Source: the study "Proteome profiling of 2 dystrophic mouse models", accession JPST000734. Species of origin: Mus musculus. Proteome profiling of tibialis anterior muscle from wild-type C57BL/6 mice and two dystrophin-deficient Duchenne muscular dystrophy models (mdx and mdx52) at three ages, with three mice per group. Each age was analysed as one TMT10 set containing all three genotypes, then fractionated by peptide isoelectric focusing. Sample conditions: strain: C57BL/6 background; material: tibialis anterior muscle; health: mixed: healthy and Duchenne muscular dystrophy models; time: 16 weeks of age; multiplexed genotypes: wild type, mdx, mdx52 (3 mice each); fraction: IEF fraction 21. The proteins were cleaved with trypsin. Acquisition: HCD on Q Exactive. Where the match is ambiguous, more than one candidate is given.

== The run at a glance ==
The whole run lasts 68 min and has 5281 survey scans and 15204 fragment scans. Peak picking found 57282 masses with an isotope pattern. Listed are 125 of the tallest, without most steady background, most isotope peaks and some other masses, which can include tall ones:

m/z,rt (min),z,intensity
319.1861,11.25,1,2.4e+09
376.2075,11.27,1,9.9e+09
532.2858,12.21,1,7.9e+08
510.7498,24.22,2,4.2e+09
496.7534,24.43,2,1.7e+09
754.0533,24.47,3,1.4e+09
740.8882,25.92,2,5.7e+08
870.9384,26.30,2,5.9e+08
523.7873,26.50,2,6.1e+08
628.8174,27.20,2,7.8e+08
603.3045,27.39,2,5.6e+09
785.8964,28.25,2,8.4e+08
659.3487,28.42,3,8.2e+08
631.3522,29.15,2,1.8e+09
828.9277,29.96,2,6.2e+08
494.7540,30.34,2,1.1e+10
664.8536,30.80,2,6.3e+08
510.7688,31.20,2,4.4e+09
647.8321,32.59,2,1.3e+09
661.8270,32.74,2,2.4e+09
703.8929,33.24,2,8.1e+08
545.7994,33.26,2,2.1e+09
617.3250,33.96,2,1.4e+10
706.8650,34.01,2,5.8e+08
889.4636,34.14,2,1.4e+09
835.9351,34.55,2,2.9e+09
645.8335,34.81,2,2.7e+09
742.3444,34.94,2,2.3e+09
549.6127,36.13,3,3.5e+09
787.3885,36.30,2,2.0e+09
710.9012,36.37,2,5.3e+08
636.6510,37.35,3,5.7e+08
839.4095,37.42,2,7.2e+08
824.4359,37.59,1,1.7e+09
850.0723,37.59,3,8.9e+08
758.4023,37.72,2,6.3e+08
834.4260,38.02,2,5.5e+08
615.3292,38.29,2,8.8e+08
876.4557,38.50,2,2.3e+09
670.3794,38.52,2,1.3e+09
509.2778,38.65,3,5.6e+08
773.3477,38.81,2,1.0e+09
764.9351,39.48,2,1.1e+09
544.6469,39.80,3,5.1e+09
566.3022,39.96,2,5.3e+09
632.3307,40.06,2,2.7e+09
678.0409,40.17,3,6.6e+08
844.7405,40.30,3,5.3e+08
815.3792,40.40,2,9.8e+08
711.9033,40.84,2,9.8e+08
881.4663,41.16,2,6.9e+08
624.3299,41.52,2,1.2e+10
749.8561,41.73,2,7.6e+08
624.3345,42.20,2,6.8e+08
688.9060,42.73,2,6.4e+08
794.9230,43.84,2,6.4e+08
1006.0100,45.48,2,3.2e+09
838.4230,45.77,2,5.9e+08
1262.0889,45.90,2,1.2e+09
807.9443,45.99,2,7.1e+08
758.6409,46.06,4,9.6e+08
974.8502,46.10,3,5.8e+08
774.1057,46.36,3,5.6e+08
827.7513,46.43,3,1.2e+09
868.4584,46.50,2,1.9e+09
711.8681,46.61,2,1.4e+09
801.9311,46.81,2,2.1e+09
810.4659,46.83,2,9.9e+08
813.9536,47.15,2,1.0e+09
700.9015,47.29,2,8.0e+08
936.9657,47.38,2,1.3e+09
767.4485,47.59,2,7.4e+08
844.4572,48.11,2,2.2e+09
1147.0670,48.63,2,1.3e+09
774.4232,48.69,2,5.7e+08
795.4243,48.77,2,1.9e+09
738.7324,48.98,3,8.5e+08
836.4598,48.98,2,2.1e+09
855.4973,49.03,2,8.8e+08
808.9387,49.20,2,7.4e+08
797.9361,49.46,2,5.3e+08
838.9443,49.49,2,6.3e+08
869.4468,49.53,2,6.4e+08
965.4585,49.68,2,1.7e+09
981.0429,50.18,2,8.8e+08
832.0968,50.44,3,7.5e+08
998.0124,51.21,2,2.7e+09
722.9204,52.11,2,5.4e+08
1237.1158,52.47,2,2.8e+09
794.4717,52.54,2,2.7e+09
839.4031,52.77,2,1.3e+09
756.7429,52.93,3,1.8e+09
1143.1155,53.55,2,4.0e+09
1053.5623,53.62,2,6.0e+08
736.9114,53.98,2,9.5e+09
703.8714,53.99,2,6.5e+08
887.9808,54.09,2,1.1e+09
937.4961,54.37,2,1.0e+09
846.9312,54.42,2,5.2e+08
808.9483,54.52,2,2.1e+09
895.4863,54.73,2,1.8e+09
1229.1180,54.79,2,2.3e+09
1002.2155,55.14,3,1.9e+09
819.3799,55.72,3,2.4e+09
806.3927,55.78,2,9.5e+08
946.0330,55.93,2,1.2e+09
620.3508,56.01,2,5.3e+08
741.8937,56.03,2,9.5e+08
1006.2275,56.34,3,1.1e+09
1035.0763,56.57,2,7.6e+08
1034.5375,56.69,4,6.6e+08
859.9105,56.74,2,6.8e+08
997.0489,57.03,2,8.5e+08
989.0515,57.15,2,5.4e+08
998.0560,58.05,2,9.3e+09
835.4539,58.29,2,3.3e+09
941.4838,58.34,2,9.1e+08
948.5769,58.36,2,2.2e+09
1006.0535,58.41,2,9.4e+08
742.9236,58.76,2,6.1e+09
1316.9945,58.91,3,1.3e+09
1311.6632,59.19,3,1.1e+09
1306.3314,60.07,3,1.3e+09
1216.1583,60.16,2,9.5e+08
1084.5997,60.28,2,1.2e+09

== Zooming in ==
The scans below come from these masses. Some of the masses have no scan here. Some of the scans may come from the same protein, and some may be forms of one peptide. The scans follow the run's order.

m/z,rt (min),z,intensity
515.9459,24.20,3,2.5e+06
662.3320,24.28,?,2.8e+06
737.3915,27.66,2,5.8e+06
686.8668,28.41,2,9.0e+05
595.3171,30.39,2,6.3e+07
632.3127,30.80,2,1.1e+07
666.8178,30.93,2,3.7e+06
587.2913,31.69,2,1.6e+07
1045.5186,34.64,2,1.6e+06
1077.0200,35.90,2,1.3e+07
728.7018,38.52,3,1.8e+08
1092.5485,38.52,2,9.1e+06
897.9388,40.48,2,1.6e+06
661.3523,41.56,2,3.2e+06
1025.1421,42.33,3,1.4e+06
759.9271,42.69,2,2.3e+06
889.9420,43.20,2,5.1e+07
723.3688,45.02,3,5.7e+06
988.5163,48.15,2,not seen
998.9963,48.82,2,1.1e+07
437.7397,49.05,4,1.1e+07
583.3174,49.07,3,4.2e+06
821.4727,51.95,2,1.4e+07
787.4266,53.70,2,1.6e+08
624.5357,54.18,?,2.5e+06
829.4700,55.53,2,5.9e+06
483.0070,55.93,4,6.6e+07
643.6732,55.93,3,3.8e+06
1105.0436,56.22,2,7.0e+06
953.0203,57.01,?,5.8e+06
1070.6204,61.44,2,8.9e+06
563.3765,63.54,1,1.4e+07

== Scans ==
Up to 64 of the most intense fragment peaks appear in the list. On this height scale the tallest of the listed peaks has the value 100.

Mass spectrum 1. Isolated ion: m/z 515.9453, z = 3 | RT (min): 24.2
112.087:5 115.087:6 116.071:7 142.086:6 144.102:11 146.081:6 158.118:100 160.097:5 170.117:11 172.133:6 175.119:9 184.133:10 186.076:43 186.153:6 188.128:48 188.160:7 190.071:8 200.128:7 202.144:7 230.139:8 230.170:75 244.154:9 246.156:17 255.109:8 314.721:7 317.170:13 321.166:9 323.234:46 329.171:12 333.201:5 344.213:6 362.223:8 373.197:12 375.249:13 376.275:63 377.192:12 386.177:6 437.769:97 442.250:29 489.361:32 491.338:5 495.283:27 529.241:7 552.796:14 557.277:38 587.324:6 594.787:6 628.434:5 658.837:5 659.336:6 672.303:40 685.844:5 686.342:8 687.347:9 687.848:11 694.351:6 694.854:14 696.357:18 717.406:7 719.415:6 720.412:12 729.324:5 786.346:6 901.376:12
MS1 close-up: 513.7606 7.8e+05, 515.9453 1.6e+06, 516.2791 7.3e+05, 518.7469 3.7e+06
Possible sequences:
1) (tmt)-PDDDGGDRIK(tmt) | 99%
Peak assignments:
112.087 → R-NH3 immonium
230.170 → intact tag
314.721 → y3-NH3^2+
323.234 → y3^2+
376.275 → y1
386.177 → internal GGDR
437.769 → y6^2+
442.250 → b2
489.361 → y2
495.283 → y7^2+
529.241 → b8^2+
552.796 → y8^2+
557.277 → b3
628.434 → y3-NH3
672.303 → b4
729.324 → b5
786.346 → b6
901.376 → b7

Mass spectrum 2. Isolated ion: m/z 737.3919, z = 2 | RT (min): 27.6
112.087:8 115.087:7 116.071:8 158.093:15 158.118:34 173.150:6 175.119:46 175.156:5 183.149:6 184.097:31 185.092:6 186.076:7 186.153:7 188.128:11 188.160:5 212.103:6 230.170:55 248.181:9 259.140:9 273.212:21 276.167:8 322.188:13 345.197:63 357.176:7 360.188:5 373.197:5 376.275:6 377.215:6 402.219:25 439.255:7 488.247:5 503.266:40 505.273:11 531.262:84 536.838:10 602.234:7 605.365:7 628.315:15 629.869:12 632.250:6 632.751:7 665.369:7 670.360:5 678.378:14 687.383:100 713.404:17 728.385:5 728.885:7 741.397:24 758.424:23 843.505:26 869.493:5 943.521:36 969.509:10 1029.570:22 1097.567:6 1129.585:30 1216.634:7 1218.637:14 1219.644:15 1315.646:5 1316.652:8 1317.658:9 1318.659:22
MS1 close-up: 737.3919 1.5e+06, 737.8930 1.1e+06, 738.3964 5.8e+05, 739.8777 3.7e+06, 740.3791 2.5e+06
Possible sequences:
1) (tmt)-DGEPLK(succ)QTTR | 90%
Peak assignments:
112.087 → R-NH3 immonium
158.093 → y1-NH3
175.119 → y1
230.170 → intact tag
259.140 → y2-NH3
276.167 → y2
345.197 → b1
357.176 → internal K(succ)Q
360.188 → y3-NH3
377.215 → y3
402.219 → b2
439.255 → internal PLK(succ)
488.247 → y4-NH3
503.266 → a3
505.273 → y4
531.262 → b3
628.315 → b4
713.404 → a5
728.385 → parent-H2O^2+
728.885 → parent-NH3^2+
741.397 → b5
943.521 → y7
969.509 → b6
1097.567 → b7
1129.585 → y9

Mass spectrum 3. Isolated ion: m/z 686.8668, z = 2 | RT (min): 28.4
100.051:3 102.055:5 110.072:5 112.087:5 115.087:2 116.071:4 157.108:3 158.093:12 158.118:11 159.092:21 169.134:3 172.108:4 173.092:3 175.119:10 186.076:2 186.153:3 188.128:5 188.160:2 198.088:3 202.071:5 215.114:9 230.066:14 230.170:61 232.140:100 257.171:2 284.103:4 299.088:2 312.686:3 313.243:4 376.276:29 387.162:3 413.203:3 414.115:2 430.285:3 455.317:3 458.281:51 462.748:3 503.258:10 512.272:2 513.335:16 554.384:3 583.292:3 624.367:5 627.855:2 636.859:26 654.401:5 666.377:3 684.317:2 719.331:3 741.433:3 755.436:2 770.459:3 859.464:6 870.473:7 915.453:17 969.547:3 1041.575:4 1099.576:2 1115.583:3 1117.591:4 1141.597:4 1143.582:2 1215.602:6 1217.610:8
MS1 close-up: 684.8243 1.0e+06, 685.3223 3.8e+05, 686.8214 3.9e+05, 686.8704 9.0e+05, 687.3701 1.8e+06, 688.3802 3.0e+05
Possible sequences:
1) (tmt)-K(succ)PVSEVGDGR | 90%
Peak assignments:
102.055 → E immonium
112.087 → R-NH3 immonium
157.108 → y1-H2O
158.093 → y1-NH3
175.119 → y1
215.114 → y2-NH3
230.170 → intact tag
232.140 → y2
387.162 → y4-NH3
413.203 → internal PVSE
430.285 → a1
458.281 → b1
503.258 → y5
512.272 → internal PVSEV
654.401 → b3
719.331 → y7
741.433 → b4
870.473 → b5
915.453 → y9
969.547 → b6
1141.597 → b8

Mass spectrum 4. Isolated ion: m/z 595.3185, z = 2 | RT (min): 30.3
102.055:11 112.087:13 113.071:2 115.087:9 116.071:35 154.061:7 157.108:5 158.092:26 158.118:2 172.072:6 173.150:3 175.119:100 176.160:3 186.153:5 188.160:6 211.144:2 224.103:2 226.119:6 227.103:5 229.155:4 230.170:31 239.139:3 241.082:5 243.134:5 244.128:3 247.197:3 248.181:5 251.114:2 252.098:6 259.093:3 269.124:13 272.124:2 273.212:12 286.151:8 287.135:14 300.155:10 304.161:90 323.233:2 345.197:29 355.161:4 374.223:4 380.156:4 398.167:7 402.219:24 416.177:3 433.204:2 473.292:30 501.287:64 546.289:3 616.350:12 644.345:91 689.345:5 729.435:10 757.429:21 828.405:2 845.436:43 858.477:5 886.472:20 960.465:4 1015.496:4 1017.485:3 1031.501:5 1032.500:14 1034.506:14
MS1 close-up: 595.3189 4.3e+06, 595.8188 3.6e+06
Possible sequences:
1) (tmt)-DGVE(me)IEER | 90%
Peak assignments:
102.055 → E immonium
112.087 → R-NH3 immonium
157.108 → y1-H2O
158.092 → y1-NH3
175.119 → y1
230.170 → intact tag
241.082 → internal EE-H2O
243.134 → internal VE(me)
259.093 → internal EE
286.151 → y2-H2O
287.135 → y2-NH3
300.155 → internal GVE(me)
304.161 → y2
345.197 → b1
374.223 → a2
402.219 → b2
416.177 → y3-NH3
433.204 → y3
473.292 → a3
501.287 → b3
546.289 → y4
616.350 → a4
644.345 → b4
689.345 → y5
729.435 → a5
757.429 → b5
828.405 → y7-NH3
845.436 → y7
858.477 → a6
886.472 → b6

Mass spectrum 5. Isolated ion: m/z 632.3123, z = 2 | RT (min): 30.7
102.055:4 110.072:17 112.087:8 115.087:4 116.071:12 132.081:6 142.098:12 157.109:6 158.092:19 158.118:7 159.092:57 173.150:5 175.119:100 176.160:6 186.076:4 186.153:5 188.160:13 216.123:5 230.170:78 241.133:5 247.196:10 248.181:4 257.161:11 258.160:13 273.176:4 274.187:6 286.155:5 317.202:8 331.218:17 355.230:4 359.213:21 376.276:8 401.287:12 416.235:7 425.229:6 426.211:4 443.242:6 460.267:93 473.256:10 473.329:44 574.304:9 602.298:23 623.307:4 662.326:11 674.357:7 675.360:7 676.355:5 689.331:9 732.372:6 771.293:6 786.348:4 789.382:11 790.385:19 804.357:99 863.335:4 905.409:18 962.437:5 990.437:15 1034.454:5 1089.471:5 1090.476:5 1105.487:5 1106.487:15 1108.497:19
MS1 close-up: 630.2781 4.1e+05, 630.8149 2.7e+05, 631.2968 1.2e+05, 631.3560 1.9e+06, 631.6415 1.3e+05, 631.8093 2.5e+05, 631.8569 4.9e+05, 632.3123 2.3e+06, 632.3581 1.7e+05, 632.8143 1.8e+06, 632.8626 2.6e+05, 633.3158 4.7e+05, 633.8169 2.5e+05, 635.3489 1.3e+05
Possible sequences:
1) (tmt)-EGGESDWVR | 99%
Peak assignments:
102.055 → E immonium
112.087 → R-NH3 immonium
157.109 → y1-H2O
158.092 → y1-NH3
159.092 → W immonium
175.119 → y1
230.170 → intact tag
257.161 → y2-NH3
258.160 → internal WV-CO
274.187 → y2
286.155 → internal WV
331.218 → a1
359.213 → b1
416.235 → b2
443.242 → y3-NH3
460.267 → y3
473.256 → b3
574.304 → a4
602.298 → b4
623.307 → parent-H2O^2+
662.326 → y5
689.331 → b5
786.348 → b6-H2O
804.357 → b6
905.409 → y8
962.437 → a7
990.437 → b7

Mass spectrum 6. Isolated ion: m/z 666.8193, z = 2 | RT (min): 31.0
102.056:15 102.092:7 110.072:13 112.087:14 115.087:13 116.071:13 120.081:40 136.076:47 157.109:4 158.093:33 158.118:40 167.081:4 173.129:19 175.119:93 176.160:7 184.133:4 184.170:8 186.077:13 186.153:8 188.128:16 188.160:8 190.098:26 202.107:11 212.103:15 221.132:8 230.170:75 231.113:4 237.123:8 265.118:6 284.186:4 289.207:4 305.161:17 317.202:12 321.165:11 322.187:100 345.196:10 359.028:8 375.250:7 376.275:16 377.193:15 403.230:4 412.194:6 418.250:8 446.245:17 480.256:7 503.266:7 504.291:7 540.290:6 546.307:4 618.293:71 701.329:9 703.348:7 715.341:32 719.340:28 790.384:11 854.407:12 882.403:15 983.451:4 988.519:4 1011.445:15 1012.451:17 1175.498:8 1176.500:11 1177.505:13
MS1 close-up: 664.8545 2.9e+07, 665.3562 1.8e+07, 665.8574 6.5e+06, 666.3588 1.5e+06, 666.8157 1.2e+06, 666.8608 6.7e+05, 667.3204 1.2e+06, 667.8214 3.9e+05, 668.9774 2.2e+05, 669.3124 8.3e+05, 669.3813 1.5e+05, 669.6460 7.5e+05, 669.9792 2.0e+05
Possible sequences:
1) (tmt)-SEGDTYEFR | 99%
Peak assignments:
102.056 → E immonium
112.087 → R-NH3 immonium
120.081 → F immonium
136.076 → Y immonium
157.109 → y1-H2O
158.093 → y1-NH3
175.119 → y1
230.170 → intact tag
237.123 → internal TY-CO
265.118 → internal TY
289.207 → a1
305.161 → y2-NH3
317.202 → b1
322.187 → y2
418.250 → a2
446.245 → b2
503.266 → b3
618.293 → b4
701.329 → b5-H2O
715.341 → y5
719.340 → b5
854.407 → a6
882.403 → b6
983.451 → a7
1011.445 → b7
1012.451 → b7 isotope

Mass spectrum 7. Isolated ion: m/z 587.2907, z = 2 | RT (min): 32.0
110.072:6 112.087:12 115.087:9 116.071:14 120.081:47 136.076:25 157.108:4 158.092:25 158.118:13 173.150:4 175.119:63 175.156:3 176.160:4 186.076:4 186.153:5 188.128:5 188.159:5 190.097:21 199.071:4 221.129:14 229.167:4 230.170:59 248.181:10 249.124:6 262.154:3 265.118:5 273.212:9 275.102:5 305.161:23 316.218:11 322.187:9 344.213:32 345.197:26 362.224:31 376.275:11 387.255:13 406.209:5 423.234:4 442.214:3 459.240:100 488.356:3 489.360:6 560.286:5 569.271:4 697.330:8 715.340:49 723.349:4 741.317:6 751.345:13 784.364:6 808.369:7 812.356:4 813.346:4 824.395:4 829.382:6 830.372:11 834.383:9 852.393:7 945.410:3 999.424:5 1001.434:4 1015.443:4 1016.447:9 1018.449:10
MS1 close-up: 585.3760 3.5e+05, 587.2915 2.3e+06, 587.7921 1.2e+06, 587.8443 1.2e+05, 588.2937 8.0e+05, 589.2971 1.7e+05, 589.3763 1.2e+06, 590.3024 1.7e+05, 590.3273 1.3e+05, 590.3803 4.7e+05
Possible sequences:
1) (tmt)-NN(deam)EYTFR | 90%
2) (tmt)-N(deam)NEYTFR | 10%
The peaks do not settle the modification site.
Peak assignments, assuming the first:
112.087 → R-NH3 immonium
120.081 → F immonium
136.076 → Y immonium
157.108 → y1-H2O
158.092 → y1-NH3
175.119 → y1
221.129 → internal TF-CO
230.170 → intact tag
249.124 → internal TF
265.118 → internal YT
305.161 → y2-NH3
316.218 → a1
322.187 → y2
344.213 → b1
406.209 → y3-NH3
423.234 → y3
442.214 → b2-NH3
459.240 → b2
560.286 → a3
569.271 → y4-NH3
697.330 → y5-H2O
715.340 → y5
723.349 → a4
751.345 → b4
812.356 → y6-H2O
813.346 → y6-NH3
824.395 → a5
830.372 → y6
834.383 → b5-H2O
852.393 → b5

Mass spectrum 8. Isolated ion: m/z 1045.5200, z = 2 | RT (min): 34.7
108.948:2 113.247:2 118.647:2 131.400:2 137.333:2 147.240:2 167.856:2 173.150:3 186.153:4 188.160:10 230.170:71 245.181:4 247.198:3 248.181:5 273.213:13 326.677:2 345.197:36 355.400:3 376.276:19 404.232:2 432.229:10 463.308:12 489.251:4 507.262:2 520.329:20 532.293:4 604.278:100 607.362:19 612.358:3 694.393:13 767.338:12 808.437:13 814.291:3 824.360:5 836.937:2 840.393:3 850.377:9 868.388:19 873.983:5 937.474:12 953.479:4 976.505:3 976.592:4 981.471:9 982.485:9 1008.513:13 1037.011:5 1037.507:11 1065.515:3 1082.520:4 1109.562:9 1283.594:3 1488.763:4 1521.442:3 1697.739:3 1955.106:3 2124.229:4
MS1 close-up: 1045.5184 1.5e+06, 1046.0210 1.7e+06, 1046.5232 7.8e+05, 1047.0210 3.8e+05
Possible sequences:
1) (tmt)-DSGDYTITAENSSGSK(tmt) | 99%
Peak assignments:
230.170 → intact tag
345.197 → b1
376.276 → y1
404.232 → a2
432.229 → b2
463.308 → y2
489.251 → b3
520.329 → y3
604.278 → b4
607.362 → y4
694.393 → y5
767.338 → b5
808.437 → y6
840.393 → a6
850.377 → b6-H2O
868.388 → b6
937.474 → y7
953.479 → a7
981.471 → b7
1008.513 → y8
1037.011 → parent-NH3^2+
1037.507 → parent-NH3^2+ isotope
1082.520 → b8
1109.562 → y9
1697.739 → b15-NH3

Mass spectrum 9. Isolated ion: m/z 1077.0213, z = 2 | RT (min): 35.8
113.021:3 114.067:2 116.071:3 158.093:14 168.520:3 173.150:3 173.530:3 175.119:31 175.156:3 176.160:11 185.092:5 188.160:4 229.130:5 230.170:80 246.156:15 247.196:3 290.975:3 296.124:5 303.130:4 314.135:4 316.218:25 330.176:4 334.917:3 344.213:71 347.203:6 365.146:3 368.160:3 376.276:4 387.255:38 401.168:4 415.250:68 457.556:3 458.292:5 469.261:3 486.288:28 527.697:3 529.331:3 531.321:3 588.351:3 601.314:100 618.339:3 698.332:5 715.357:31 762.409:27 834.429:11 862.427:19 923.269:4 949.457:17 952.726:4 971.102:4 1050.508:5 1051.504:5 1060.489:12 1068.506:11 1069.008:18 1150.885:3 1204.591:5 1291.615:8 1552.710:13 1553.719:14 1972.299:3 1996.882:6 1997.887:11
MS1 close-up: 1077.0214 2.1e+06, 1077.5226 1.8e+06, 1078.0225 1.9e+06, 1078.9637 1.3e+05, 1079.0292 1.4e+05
Possible sequences:
1) (tmt)-NAADNFSEPSESSGAITAR | 99%
Peak assignments:
158.093 → y1-NH3
175.119 → y1
185.092 → internal PS
229.130 → y2-NH3
230.170 → intact tag
246.156 → y2
296.124 → internal SEP-H2O
303.130 → internal SSGA
314.135 → internal SEP
316.218 → a1
330.176 → y3-NH3
344.213 → b1
347.203 → y3
387.255 → a2
401.168 → internal SEPS
415.250 → b2
458.292 → a3
469.261 → b3-NH3
486.288 → b3
531.321 → y5
588.351 → y6
601.314 → b4
698.332 → b5-NH3
715.357 → b5
762.409 → y8
834.429 → a6
862.427 → b6
949.457 → b7
1060.489 → b8-H2O
1068.506 → parent-NH3^2+
1069.008 → parent-NH3^2+ isotope
1204.591 → y12
1291.615 → y13
1552.710 → y15
1553.719 → y15 isotope

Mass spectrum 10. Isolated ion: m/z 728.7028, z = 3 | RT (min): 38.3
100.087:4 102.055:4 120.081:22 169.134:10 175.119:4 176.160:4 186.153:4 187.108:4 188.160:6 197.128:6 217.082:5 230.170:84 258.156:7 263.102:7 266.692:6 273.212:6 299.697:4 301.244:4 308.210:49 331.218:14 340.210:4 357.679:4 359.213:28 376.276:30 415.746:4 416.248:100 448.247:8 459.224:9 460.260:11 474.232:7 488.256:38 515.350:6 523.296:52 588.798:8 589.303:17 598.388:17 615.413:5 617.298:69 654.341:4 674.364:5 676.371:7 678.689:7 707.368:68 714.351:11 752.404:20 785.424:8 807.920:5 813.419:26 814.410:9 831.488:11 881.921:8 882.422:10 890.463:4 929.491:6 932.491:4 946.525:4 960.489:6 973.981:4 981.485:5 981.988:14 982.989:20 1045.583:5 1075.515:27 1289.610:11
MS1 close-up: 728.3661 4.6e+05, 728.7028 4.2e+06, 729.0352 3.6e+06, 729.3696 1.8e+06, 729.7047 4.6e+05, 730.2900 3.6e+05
Possible sequences:
1) (tmt)-EEEPVFDVDSEM(ox)RK(tmt) | 99%
Peak assignments:
102.055 → E immonium
120.081 → F immonium
230.170 → intact tag
266.692 → y2^2+
308.210 → y3-CH4SO^2+
331.218 → a1
340.210 → y3^2+
359.213 → b1
376.276 → y1
416.248 → y5-CH4SO^2+
448.247 → y5^2+
459.224 → internal PVFD
460.260 → a2
488.256 → b2
515.350 → y2-NH3
589.303 → a3
615.413 → y3-CH4SO
617.298 → b3
707.368 → parent-CH4SO^3+
714.351 → b4
785.424 → a5
813.419 → b5
831.488 → y5-CH4SO
932.491 → a6
960.489 → b6
1045.583 → y7-CH4SO
1075.515 → b7
1289.610 → b9

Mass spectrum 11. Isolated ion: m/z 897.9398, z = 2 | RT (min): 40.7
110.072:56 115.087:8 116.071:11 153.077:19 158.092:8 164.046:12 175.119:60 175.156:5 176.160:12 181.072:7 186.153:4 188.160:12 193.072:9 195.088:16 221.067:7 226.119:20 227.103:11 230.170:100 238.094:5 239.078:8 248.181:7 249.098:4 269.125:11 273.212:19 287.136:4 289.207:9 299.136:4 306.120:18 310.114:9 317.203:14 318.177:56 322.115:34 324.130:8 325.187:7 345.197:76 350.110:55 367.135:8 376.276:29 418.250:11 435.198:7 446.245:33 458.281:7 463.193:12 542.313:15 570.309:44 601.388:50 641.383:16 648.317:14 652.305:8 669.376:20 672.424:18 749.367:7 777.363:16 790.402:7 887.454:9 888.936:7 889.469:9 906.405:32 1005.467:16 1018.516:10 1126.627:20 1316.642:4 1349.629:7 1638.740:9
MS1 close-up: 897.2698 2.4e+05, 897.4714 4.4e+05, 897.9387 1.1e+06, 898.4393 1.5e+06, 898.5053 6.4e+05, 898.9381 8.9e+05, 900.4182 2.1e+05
Possible sequences:
1) (tmt)-SEW(ox)EEVTNTAVER | 90%
Peak assignments:
158.092 → y1-NH3
175.119 → y1
230.170 → intact tag
287.136 → y2-NH3
289.207 → a1
317.203 → b1
418.250 → a2
446.245 → b2
648.317 → b3
749.367 → a4
777.363 → b4
790.402 → y7
888.936 → parent-H2O^2+
889.469 → y8
906.405 → b5
1005.467 → b6
1018.516 → y9
1349.629 → y11

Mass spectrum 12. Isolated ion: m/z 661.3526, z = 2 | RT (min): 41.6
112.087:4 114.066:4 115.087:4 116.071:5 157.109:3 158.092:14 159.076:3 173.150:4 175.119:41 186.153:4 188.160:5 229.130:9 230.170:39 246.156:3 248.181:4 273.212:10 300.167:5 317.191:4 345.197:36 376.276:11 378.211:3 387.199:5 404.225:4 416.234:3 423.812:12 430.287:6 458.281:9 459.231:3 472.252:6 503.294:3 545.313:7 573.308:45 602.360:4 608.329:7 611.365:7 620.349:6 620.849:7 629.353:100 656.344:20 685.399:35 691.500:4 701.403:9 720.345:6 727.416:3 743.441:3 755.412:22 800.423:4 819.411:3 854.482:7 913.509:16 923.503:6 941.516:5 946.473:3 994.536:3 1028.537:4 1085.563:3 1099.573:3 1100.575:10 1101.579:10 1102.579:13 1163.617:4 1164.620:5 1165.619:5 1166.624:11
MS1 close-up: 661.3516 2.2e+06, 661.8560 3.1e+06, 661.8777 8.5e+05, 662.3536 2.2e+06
Possible sequences:
1) (tmt)-DLN(deam)M(ox)VVSAAR | 99%
Peak assignments:
112.087 → R-NH3 immonium
157.109 → y1-H2O
158.092 → y1-NH3
175.119 → y1
229.130 → y2-NH3
230.170 → intact tag
246.156 → y2
300.167 → y3-NH3
317.191 → y3
345.197 → b1
387.199 → y4-NH3
404.225 → y4
430.287 → a2
458.281 → b2
503.294 → y5
545.313 → a3
573.308 → b3
602.360 → y6
629.353 → parent-CH4SO^2+
656.344 → b4-CH4SO
685.399 → y7-CH4SO
720.345 → b4
755.412 → b5-CH4SO
800.423 → y8-CH4SO
819.411 → b5
854.482 → b6-CH4SO
913.509 → y9-CH4SO
941.516 → b7-CH4SO

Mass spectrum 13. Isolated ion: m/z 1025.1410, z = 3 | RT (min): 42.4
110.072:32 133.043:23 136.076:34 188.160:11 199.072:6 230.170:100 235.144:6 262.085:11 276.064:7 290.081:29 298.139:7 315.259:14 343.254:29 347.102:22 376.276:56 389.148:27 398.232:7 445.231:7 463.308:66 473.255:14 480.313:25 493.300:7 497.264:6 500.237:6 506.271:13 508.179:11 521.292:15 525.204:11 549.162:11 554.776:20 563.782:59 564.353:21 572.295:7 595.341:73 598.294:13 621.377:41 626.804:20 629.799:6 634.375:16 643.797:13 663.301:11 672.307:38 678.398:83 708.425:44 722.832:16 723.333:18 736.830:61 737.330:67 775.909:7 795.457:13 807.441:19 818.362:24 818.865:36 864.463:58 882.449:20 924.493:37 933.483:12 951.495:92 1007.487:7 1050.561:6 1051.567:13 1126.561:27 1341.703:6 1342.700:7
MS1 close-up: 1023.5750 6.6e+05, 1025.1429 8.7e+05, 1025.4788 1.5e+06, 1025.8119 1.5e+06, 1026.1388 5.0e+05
Possible sequences:
1) (tmt)-IHN(deam)LSESDC(cam)GEYVC(cam)EVSGEGGTSK(tmt) | 99%
Peak assignments:
110.072 → H immonium
133.043 → C(cam) immonium
136.076 → Y immonium
230.170 → intact tag
262.085 → internal C(cam)E-CO
276.064 → internal DC(cam)
290.081 → internal C(cam)E
315.259 → a1
343.254 → b1
347.102 → internal C(cam)GE
376.276 → y1
389.148 → internal VC(cam)E
398.232 → b5^2+
463.308 → y2
480.313 → b2
497.264 → b7-H2O^2+
506.271 → b7^2+
554.776 → b8-H2O^2+
563.782 → b8^2+
564.353 → y3
595.341 → b3
621.377 → y4
643.797 → b9^2+
663.301 → b10-H2O^2+
672.307 → b10^2+
678.398 → y5
708.425 → b4
736.830 → b11^2+
737.330 → b11^2+ isotope
795.457 → b5
807.441 → y6
818.362 → b12^2+
818.865 → b12^2+ isotope
864.463 → y7
924.493 → b6
933.483 → y8-H2O
951.495 → y8
1050.561 → y9
1126.561 → b8

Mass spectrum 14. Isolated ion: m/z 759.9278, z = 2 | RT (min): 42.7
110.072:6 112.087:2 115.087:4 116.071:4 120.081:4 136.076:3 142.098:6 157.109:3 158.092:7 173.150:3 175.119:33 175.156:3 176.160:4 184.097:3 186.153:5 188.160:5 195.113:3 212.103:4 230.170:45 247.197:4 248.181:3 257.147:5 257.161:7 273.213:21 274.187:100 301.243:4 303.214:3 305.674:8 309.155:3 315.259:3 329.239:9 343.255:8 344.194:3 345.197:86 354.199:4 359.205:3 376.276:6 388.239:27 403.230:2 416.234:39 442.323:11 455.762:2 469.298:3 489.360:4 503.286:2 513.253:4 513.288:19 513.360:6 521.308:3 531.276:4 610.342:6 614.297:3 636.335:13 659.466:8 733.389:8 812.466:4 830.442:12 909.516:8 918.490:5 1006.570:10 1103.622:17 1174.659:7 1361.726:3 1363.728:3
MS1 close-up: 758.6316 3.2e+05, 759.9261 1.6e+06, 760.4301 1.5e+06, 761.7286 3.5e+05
Possible sequences:
1) (tmt)-DAPPPPNIVDVR | 99%
Peak assignments:
112.087 → R-NH3 immonium
157.109 → y1-H2O
158.092 → y1-NH3
175.119 → y1
195.113 → internal PP
212.103 → internal PN
230.170 → intact tag
257.161 → y2-NH3
274.187 → y2
309.155 → internal PPN
345.197 → b1
388.239 → a2
416.234 → b2
513.288 → b3
521.308 → internal PPNIV
610.342 → b4
636.335 → internal PPNIVD
812.466 → y7
909.516 → y8
918.490 → b7
1006.570 → y9
1103.622 → y10
1174.659 → y11

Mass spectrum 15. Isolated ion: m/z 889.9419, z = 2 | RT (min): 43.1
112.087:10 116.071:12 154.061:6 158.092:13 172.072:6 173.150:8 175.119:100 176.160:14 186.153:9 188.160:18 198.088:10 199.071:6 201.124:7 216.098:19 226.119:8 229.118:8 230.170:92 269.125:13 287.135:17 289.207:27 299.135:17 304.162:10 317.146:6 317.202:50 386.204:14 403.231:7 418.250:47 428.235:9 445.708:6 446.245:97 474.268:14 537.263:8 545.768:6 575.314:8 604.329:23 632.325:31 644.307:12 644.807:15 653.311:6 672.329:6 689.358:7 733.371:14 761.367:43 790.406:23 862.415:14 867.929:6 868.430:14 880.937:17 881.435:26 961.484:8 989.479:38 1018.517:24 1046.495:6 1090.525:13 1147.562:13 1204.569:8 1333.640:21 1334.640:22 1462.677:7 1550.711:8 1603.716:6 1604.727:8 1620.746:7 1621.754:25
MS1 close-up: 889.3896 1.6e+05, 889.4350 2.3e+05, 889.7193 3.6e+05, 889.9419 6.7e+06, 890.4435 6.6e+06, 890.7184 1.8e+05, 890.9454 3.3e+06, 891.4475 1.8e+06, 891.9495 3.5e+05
Compared with scan 11, the neutral mass is about 16.00 Da lighter. The peaks in common include scan 11's b1, b2, y1, y7 and y9. Moved by the same mass: that scan's b3 to 632.325, b4 to 761.367, b6 to 989.479, y11 to 1333.640.
Possible sequences:
1) (tmt)-SEWEEVTNTAVER | 99%
Peak assignments:
112.087 → R-NH3 immonium
158.092 → y1-NH3
175.119 → y1
198.088 → internal TN-H2O
201.124 → internal VT
216.098 → internal TN
229.118 → internal EV
230.170 → intact tag
287.135 → y2-NH3
289.207 → a1
299.135 → internal TNT-H2O
304.162 → y2
317.146 → internal TNT
317.202 → b1
386.204 → y3-NH3
403.231 → y3
418.250 → a2
428.235 → b2-H2O
446.245 → b2
474.268 → y4
575.314 → y5
604.329 → a3
632.325 → b3
672.329 → y6-NH3
689.358 → y6
733.371 → a4
761.367 → b4
790.406 → y7
880.937 → parent-H2O^2+
881.435 → parent-NH3^2+
961.484 → a6
989.479 → b6
1018.517 → y9
1090.525 → b7
1147.562 → y10
1204.569 → b8
1333.640 → y11
1334.640 → y11 isotope
1462.677 → y12

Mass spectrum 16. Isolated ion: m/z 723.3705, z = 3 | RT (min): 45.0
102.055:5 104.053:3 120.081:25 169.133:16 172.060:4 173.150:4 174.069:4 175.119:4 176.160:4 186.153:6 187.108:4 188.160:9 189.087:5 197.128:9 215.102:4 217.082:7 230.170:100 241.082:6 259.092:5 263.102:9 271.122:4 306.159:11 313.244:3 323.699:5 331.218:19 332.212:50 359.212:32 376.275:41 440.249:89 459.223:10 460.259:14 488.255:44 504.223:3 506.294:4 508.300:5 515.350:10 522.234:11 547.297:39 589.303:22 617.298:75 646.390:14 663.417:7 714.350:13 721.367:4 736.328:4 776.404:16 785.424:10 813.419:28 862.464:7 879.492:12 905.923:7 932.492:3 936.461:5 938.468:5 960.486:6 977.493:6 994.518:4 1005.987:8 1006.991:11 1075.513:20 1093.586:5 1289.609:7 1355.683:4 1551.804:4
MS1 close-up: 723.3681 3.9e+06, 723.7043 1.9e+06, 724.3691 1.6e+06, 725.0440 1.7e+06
Relative to scan 10, this peptide measures about 16.00 Da lighter. Recurring here: that scan's b2, b3, b4, b5, b6, b7, b9 and y1. Moved by the same mass, divided by the ion's charge: scan 10's y3^2+ to 332.212, y5^2+ to 440.249.
Possible sequences:
1) (tmt)-EEEPVFDVDSEMRK(tmt) | 99%
Peak assignments:
102.055 → E immonium
104.053 → M immonium
120.081 → F immonium
169.133 → internal PV-CO
187.108 → internal DV-CO
189.087 → internal SE-CO
197.128 → internal PV
215.102 → internal DV
217.082 → internal SE
230.170 → intact tag
241.082 → internal EE-H2O
259.092 → internal EE
263.102 → internal FD
323.699 → y3-NH3^2+
331.218 → a1
332.212 → y3^2+
359.212 → b1
376.275 → y1
440.249 → y5^2+
459.223 → internal PVFD
460.259 → a2
488.255 → b2
504.223 → internal SEMR
515.350 → y2-NH3
547.297 → y7^2+
589.303 → a3
617.298 → b3
646.390 → y3-NH3
663.417 → y3
714.350 → b4
776.404 → y11^2+
785.424 → a5
813.419 → b5
862.464 → y5-NH3
879.492 → y5
932.492 → a6
960.486 → b6
977.493 → y6-NH3
994.518 → y6
1075.513 → b7
1093.586 → y7
1289.609 → b9
1355.683 → y9
1551.804 → y11

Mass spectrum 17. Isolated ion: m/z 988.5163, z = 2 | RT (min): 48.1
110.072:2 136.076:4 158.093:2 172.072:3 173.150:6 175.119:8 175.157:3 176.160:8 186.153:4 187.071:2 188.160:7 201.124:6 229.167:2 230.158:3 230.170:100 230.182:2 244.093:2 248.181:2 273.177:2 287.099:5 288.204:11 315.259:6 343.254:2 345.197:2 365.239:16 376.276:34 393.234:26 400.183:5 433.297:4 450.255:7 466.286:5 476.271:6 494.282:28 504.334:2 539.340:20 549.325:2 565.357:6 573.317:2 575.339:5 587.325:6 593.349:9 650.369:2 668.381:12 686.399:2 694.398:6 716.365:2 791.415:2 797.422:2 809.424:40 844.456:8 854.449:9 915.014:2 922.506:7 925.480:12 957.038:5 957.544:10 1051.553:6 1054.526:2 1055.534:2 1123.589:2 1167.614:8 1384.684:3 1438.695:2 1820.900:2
Possible sequences:
1) (tmt)-YTVTDLQ(deam)AGEEYK(tmt) | 99%
Peak assignments:
136.076 → Y immonium
187.071 → internal GE
201.124 → internal TV
230.170 → intact tag
365.239 → a1
376.276 → y1
393.234 → b1
466.286 → a2
476.271 → b2-H2O
494.282 → b2
539.340 → y2
565.357 → a3
575.339 → b3-H2O
593.349 → b3
650.369 → y3-H2O
668.381 → y3
694.398 → b4
791.415 → b5-H2O
797.422 → y4
809.424 → b5
854.449 → y5
922.506 → b6
925.480 → y6
1051.553 → b7
1054.526 → y7
1055.534 → y7 isotope
1167.614 → y8

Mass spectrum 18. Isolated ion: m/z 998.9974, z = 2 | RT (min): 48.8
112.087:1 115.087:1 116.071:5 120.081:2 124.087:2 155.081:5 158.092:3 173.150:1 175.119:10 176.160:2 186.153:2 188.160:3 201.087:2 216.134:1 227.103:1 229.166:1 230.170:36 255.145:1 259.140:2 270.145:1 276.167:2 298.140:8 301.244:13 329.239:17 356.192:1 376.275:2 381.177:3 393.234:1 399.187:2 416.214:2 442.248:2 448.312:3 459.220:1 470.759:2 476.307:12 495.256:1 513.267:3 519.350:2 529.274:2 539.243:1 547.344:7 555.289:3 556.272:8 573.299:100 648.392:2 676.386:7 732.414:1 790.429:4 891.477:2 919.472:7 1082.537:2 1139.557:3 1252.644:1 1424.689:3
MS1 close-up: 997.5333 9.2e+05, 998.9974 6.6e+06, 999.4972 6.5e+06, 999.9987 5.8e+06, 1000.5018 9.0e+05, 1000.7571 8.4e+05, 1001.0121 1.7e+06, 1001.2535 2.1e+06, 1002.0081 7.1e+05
Possible sequences:
1) (tmt)-VFAENEYGIGDPGE(me)TR | 85%
Peak assignments:
112.087 → R-NH3 immonium
120.081 → F immonium
155.081 → internal PG
158.092 → y1-NH3
175.119 → y1
201.087 → internal AE
230.170 → intact tag
259.140 → y2-NH3
276.167 → y2
298.140 → internal PGE(me)
301.244 → a1
329.239 → b1
399.187 → internal PGE(me)T
448.312 → a2
459.220 → y4-NH3
476.307 → b2
519.350 → a3
547.344 → b3
555.289 → y5-H2O
556.272 → y5-NH3
573.299 → y5
648.392 → a4
676.386 → b4
790.429 → b5
891.477 → a6
919.472 → b6
1082.537 → b7
1139.557 → b8
1252.644 → b9
1424.689 → b11

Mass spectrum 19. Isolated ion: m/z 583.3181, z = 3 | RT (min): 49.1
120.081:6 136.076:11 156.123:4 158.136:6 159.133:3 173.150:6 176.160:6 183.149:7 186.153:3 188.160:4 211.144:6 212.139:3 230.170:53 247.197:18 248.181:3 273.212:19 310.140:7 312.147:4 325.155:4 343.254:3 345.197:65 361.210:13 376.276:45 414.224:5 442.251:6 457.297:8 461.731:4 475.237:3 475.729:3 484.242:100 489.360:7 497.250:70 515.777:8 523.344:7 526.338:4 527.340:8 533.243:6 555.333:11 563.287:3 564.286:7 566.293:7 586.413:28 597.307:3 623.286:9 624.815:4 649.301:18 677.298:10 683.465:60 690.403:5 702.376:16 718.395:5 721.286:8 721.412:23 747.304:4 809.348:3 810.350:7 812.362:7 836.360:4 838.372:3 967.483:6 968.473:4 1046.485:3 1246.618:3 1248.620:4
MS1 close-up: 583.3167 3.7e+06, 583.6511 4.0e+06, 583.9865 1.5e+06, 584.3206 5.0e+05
Possible sequences:
1) (tmt)-DPIYPPDPPIK(tmt) plus a calcium ion in place of two protons (+37.947 Da), site not determined | 90%
Peak assignments:
136.076 → Y immonium
230.170 → intact tag
345.197 → b1
376.276 → y1
442.251 → b2
489.360 → y2
515.777 → y7^2+
527.340 → a3
555.333 → b3
586.413 → y3
597.307 → y8^2+
683.465 → y4
690.403 → a4
702.376 → y10^2+
718.395 → b4
721.286 → internal PIYPPD(ca)

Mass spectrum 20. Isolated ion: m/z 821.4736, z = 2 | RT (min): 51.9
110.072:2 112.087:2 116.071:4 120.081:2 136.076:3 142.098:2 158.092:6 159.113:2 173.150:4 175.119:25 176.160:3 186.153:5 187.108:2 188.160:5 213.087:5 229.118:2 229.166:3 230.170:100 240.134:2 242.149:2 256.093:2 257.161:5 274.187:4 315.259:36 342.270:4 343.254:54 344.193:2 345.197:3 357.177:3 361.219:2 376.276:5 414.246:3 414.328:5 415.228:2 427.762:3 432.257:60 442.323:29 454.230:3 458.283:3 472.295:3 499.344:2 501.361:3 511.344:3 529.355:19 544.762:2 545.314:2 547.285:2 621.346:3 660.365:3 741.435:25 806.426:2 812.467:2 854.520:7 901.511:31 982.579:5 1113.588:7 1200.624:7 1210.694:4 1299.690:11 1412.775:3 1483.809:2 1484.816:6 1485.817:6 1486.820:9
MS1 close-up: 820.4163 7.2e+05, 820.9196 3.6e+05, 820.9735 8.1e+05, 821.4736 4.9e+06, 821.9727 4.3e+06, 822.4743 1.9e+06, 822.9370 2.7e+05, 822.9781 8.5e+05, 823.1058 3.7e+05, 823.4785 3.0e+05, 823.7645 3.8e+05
Possible sequences:
1) (tmt)-IVSPDLQLDASVR | 99%
Peak assignments:
112.087 → R-NH3 immonium
158.092 → y1-NH3
159.113 → internal VS-CO
175.119 → y1
187.108 → internal VS
213.087 → internal PD
229.118 → internal DL
230.170 → intact tag
242.149 → internal LQ
257.161 → y2-NH3
274.187 → y2
315.259 → a1
343.254 → b1
344.193 → y3-NH3
357.177 → internal DLQ
361.219 → y3
414.246 → y4-H2O
414.328 → a2
415.228 → y4-NH3
432.257 → y4
442.323 → b2
454.230 → internal PDLQ
501.361 → a3
511.344 → b3-H2O
529.355 → b3
547.285 → y5
660.365 → y6
741.435 → b5
812.467 → parent-H2O^2+
854.520 → b6
901.511 → y8
982.579 → b7
1113.588 → y10
1200.624 → y11
1210.694 → b9
1299.690 → y12

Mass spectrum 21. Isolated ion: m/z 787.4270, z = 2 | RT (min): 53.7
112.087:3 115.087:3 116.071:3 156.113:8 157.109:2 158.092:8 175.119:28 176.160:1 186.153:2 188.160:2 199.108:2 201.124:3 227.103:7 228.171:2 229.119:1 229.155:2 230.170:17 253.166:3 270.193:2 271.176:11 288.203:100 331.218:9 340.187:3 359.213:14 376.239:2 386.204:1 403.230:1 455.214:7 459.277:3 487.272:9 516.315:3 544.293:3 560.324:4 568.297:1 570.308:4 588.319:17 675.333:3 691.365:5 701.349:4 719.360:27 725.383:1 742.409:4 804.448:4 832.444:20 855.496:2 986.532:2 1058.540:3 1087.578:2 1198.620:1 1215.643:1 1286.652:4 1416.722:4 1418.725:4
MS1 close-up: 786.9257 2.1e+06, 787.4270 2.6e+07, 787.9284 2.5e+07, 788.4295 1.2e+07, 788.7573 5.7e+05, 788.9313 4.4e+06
Possible sequences:
1) (tmt)-EQTMLPELDLR | 99%
Peak assignments:
112.087 → R-NH3 immonium
157.109 → y1-H2O
158.092 → y1-NH3
175.119 → y1
199.108 → internal PE-CO
201.124 → internal LD-CO
227.103 → internal PE
229.119 → internal LD
230.170 → intact tag
270.193 → y2-H2O
271.176 → y2-NH3
288.203 → y2
331.218 → a1
340.187 → internal LPE
359.213 → b1
386.204 → y3-NH3
403.230 → y3
455.214 → internal PELD
459.277 → a2
487.272 → b2
516.315 → y4
544.293 → y9^2+
560.324 → a3
568.297 → internal PELDL
570.308 → b3-H2O
588.319 → b3
691.365 → a4
701.349 → b4-H2O
719.360 → b4
725.383 → y6-NH3
742.409 → y6
804.448 → a5
832.444 → b5
855.496 → y7
986.532 → y8
1058.540 → b7
1087.578 → y9
1198.620 → y10-NH3
1215.643 → y10
1286.652 → b9

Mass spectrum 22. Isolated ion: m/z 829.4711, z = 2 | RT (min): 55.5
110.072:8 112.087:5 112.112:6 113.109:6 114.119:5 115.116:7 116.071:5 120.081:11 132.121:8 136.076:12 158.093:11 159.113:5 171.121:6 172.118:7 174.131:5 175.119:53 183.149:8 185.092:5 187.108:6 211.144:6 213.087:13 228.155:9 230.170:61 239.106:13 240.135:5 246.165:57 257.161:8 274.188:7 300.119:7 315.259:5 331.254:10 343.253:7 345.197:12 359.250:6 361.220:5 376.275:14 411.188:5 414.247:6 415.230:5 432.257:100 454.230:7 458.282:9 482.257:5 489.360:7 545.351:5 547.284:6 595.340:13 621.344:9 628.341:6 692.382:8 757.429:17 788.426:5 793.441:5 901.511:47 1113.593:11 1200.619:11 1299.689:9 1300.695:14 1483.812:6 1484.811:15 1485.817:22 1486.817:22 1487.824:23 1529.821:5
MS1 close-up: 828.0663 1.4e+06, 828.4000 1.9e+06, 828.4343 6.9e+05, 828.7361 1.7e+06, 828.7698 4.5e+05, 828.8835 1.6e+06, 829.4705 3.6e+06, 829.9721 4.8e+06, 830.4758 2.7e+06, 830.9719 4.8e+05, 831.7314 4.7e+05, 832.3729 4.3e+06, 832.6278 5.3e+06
Possible sequences: unassigned

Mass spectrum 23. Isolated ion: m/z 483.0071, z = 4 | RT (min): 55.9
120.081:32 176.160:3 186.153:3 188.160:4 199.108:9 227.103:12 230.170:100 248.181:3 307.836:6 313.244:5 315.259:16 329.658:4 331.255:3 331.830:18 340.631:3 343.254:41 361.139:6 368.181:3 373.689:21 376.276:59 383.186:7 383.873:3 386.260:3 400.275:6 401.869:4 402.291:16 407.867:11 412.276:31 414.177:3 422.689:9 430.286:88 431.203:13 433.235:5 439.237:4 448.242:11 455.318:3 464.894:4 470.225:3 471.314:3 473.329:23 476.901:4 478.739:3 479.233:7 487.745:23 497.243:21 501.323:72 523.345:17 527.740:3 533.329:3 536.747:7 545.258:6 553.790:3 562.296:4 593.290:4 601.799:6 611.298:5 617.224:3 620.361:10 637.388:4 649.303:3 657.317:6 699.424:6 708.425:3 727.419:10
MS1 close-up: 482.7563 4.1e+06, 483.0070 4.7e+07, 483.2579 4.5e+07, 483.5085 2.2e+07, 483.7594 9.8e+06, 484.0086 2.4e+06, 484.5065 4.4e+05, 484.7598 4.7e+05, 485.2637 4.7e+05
Possible sequences:
1) (tmt)-LSAPELDIDANFK(tmt) with a calcium ion in place of two protons (+37.947 Da) (unlocalised) | 90%
Peak assignments:
120.081 → F immonium
199.108 → internal PE-CO
227.103 → internal PE
230.170 → intact tag
315.259 → a1
343.254 → b1
376.276 → y1
402.291 → a2
412.276 → b2-H2O
422.689 → y5-NH3^2+
430.286 → b2
431.203 → y5^2+
473.329 → a3
478.739 → y6-H2O^2+
479.233 → y6-NH3^2+
487.745 → y6^2+
501.323 → b3
523.345 → y2
536.747 → y7-NH3^2+
545.258 → y7^2+
593.290 → y8-NH3^2+
601.799 → y8^2+
620.361 → y3-NH3
637.388 → y3
657.317 → y9-H2O^2+
699.424 → a5
708.425 → y4
727.419 → b5

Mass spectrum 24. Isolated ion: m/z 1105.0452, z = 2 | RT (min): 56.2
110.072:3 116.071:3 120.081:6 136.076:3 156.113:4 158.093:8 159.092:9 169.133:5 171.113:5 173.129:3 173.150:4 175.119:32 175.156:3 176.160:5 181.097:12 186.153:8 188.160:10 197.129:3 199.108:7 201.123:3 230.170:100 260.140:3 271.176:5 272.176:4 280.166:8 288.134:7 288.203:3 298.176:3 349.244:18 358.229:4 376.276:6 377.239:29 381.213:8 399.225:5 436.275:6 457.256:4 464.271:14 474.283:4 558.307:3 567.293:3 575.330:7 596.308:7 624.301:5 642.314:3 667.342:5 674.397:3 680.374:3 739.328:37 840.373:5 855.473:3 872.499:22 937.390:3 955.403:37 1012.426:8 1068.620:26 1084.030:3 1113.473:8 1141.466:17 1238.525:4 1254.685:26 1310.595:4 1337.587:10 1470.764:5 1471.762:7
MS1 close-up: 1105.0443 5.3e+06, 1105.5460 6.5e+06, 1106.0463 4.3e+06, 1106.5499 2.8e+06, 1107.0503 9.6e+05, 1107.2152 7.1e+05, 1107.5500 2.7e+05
Possible sequences:
1) (tmt)-FSC(cam)DTDGEPVPTVTWLR | 99%
Peak assignments:
120.081 → F immonium
158.093 → y1-NH3
159.092 → W immonium
169.133 → internal PV-CO
171.113 → internal PT-CO
173.129 → internal TV-CO
175.119 → y1
181.097 → internal PT-H2O
197.129 → internal PV
199.108 → internal PT
201.123 → internal TV
230.170 → intact tag
260.140 → internal TW-CO
271.176 → y2-NH3
280.166 → internal VPT-H2O
288.134 → internal TW
288.203 → y2
298.176 → internal VPT
349.244 → a1
377.239 → b1
399.225 → internal PTVT
436.275 → a2
457.256 → y3-NH3
464.271 → b2
474.283 → y3
558.307 → y4-NH3
575.330 → y4
596.308 → a3
624.301 → b3
674.397 → y5
739.328 → b4
840.373 → b5
855.473 → y7-NH3
872.499 → y7
937.390 → b6-H2O
955.403 → b6
1012.426 → b7
1068.620 → y9
1113.473 → a8
1141.466 → b8
1238.525 → b9
1254.685 → y11
1337.587 → b10
1470.764 → y13
1471.762 → y13 isotope

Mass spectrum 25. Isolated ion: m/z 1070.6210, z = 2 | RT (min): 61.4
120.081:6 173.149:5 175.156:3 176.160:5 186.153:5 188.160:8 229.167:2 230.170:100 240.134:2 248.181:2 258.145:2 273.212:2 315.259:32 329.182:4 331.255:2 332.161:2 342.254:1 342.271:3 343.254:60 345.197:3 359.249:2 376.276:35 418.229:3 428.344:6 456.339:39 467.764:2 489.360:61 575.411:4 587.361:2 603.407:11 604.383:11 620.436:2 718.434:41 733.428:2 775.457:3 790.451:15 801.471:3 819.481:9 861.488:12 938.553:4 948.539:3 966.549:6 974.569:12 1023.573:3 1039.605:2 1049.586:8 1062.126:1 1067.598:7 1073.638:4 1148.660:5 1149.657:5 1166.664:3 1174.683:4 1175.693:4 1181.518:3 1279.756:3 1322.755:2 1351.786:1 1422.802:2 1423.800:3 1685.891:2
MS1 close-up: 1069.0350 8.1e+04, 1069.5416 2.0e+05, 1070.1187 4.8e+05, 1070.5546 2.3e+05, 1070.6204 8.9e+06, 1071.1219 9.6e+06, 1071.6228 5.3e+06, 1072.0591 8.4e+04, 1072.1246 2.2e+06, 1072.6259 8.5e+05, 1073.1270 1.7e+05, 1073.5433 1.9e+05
Possible sequences:
1) (tmt)-LLFN(deam)TFTVLAGEDLK(tmt) | 99%
Peak assignments:
120.081 → F immonium
230.170 → intact tag
315.259 → a1
343.254 → b1
359.249 → y1-NH3
376.276 → y1
428.344 → a2
456.339 → b2
489.360 → y2
575.411 → a3
587.361 → y3-NH3
603.407 → b3
604.383 → y3
718.434 → b4
733.428 → y4
790.451 → y5
801.471 → b5-H2O
819.481 → b5
861.488 → y6
938.553 → a6
948.539 → b6-H2O
966.549 → b6
974.569 → y7
1039.605 → a7
1049.586 → b7-H2O
1067.598 → b7
1073.638 → y8
1148.660 → b8-H2O
1149.657 → b8-H2O isotope
1166.664 → b8
1174.683 → y9
1175.693 → y9 isotope
1279.756 → b9
1422.802 → y11
1423.800 → y11 isotope

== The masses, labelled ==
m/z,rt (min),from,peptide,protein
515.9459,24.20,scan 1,(tmt)-PDDDGGDRIK(tmt),Ttn
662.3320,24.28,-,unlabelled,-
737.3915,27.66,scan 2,(tmt)-DGEPLK(succ)QTTR,Ttn
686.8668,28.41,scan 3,(tmt)-K(succ)PVSEVGDGR,Ttn
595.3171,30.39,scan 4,(tmt)-DGVE(me)IEER,Ttn
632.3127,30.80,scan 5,(tmt)-EGGESDWVR,Ttn
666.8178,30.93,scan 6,(tmt)-SEGDTYEFR,Ttn
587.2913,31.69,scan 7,(tmt)-NN(deam)EYTFR (site uncertain),Ttn
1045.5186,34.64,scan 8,(tmt)-DSGDYTITAENSSGSK(tmt),Ttn
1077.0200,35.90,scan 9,(tmt)-NAADNFSEPSESSGAITAR,Ttn
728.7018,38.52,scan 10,(tmt)-EEEPVFDVDSEM(ox)RK(tmt),Ttn
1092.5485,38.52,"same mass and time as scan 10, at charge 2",(tmt)-EEEPVFDVDSEM(ox)RK(tmt),Ttn
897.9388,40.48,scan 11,(tmt)-SEW(ox)EEVTNTAVER,Ttn
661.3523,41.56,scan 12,(tmt)-DLN(deam)M(ox)VVSAAR,Ttn
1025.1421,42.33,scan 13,(tmt)-IHN(deam)LSESDC(cam)GEYVC(cam)EVSGEGGTSK(tmt),Ttn
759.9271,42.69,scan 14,(tmt)-DAPPPPNIVDVR,Ttn
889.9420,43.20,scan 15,(tmt)-SEWEEVTNTAVER,Ttn
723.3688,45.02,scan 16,(tmt)-EEEPVFDVDSEMRK(tmt),Ttn
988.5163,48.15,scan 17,(tmt)-YTVTDLQ(deam)AGEEYK(tmt),Ttn
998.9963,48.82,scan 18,(tmt)-VFAENEYGIGDPGE(me)TR,Ttn
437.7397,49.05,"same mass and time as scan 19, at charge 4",(tmt)-DPIYPPDPPIK(tmt) with a calcium ion in place of two protons (+37.947 Da); the site is not settled,Ttn
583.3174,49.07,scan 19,(tmt)-DPIYPPDPPIK(tmt) with a calcium ion in place of two protons (+37.947 Da); the site is not settled,Ttn
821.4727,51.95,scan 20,(tmt)-IVSPDLQLDASVR,Ttn
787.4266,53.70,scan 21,(tmt)-EQTMLPELDLR,Ttn
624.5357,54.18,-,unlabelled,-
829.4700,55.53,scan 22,unlabelled,-
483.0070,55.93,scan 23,(tmt)-LSAPELDIDANFK(tmt) + a calcium ion in place of two protons (+37.947 Da) (site open),Ttn
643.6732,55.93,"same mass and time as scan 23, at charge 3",(tmt)-LSAPELDIDANFK(tmt) with a calcium ion in place of two protons (+37.947 Da) (unlocalised),Ttn
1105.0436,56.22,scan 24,(tmt)-FSC(cam)DTDGEPVPTVTWLR,Ttn
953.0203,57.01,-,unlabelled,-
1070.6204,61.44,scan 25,(tmt)-LLFN(deam)TFTVLAGEDLK(tmt),Ttn
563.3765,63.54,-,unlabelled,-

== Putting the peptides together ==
- Scans 1, 2, 3, 4, 5, 6, 7, 8, 9, 10, 11, 12, 13, 14, 15, 16, 17, 18, 19, 20, 21, 23, 24 and 25: 22 peptides of Titin (Ttn, A2ASS6). These scans cover residues 17333-17345, 17724-17733, 17796-17806, 18308-18320, 19969-19977, 21151-21166, 21649-21664, 21966-21977, 22847-22857, 23941-23955, 26137-26146, 26470-26488, 27615-27622, 27970-27983, 30102-30114, 30141-30153, 30767-30776, 30796-30804, 30996-31002, 33322-33331, 34369-34385 and 34567-34590 of its 35213 residues.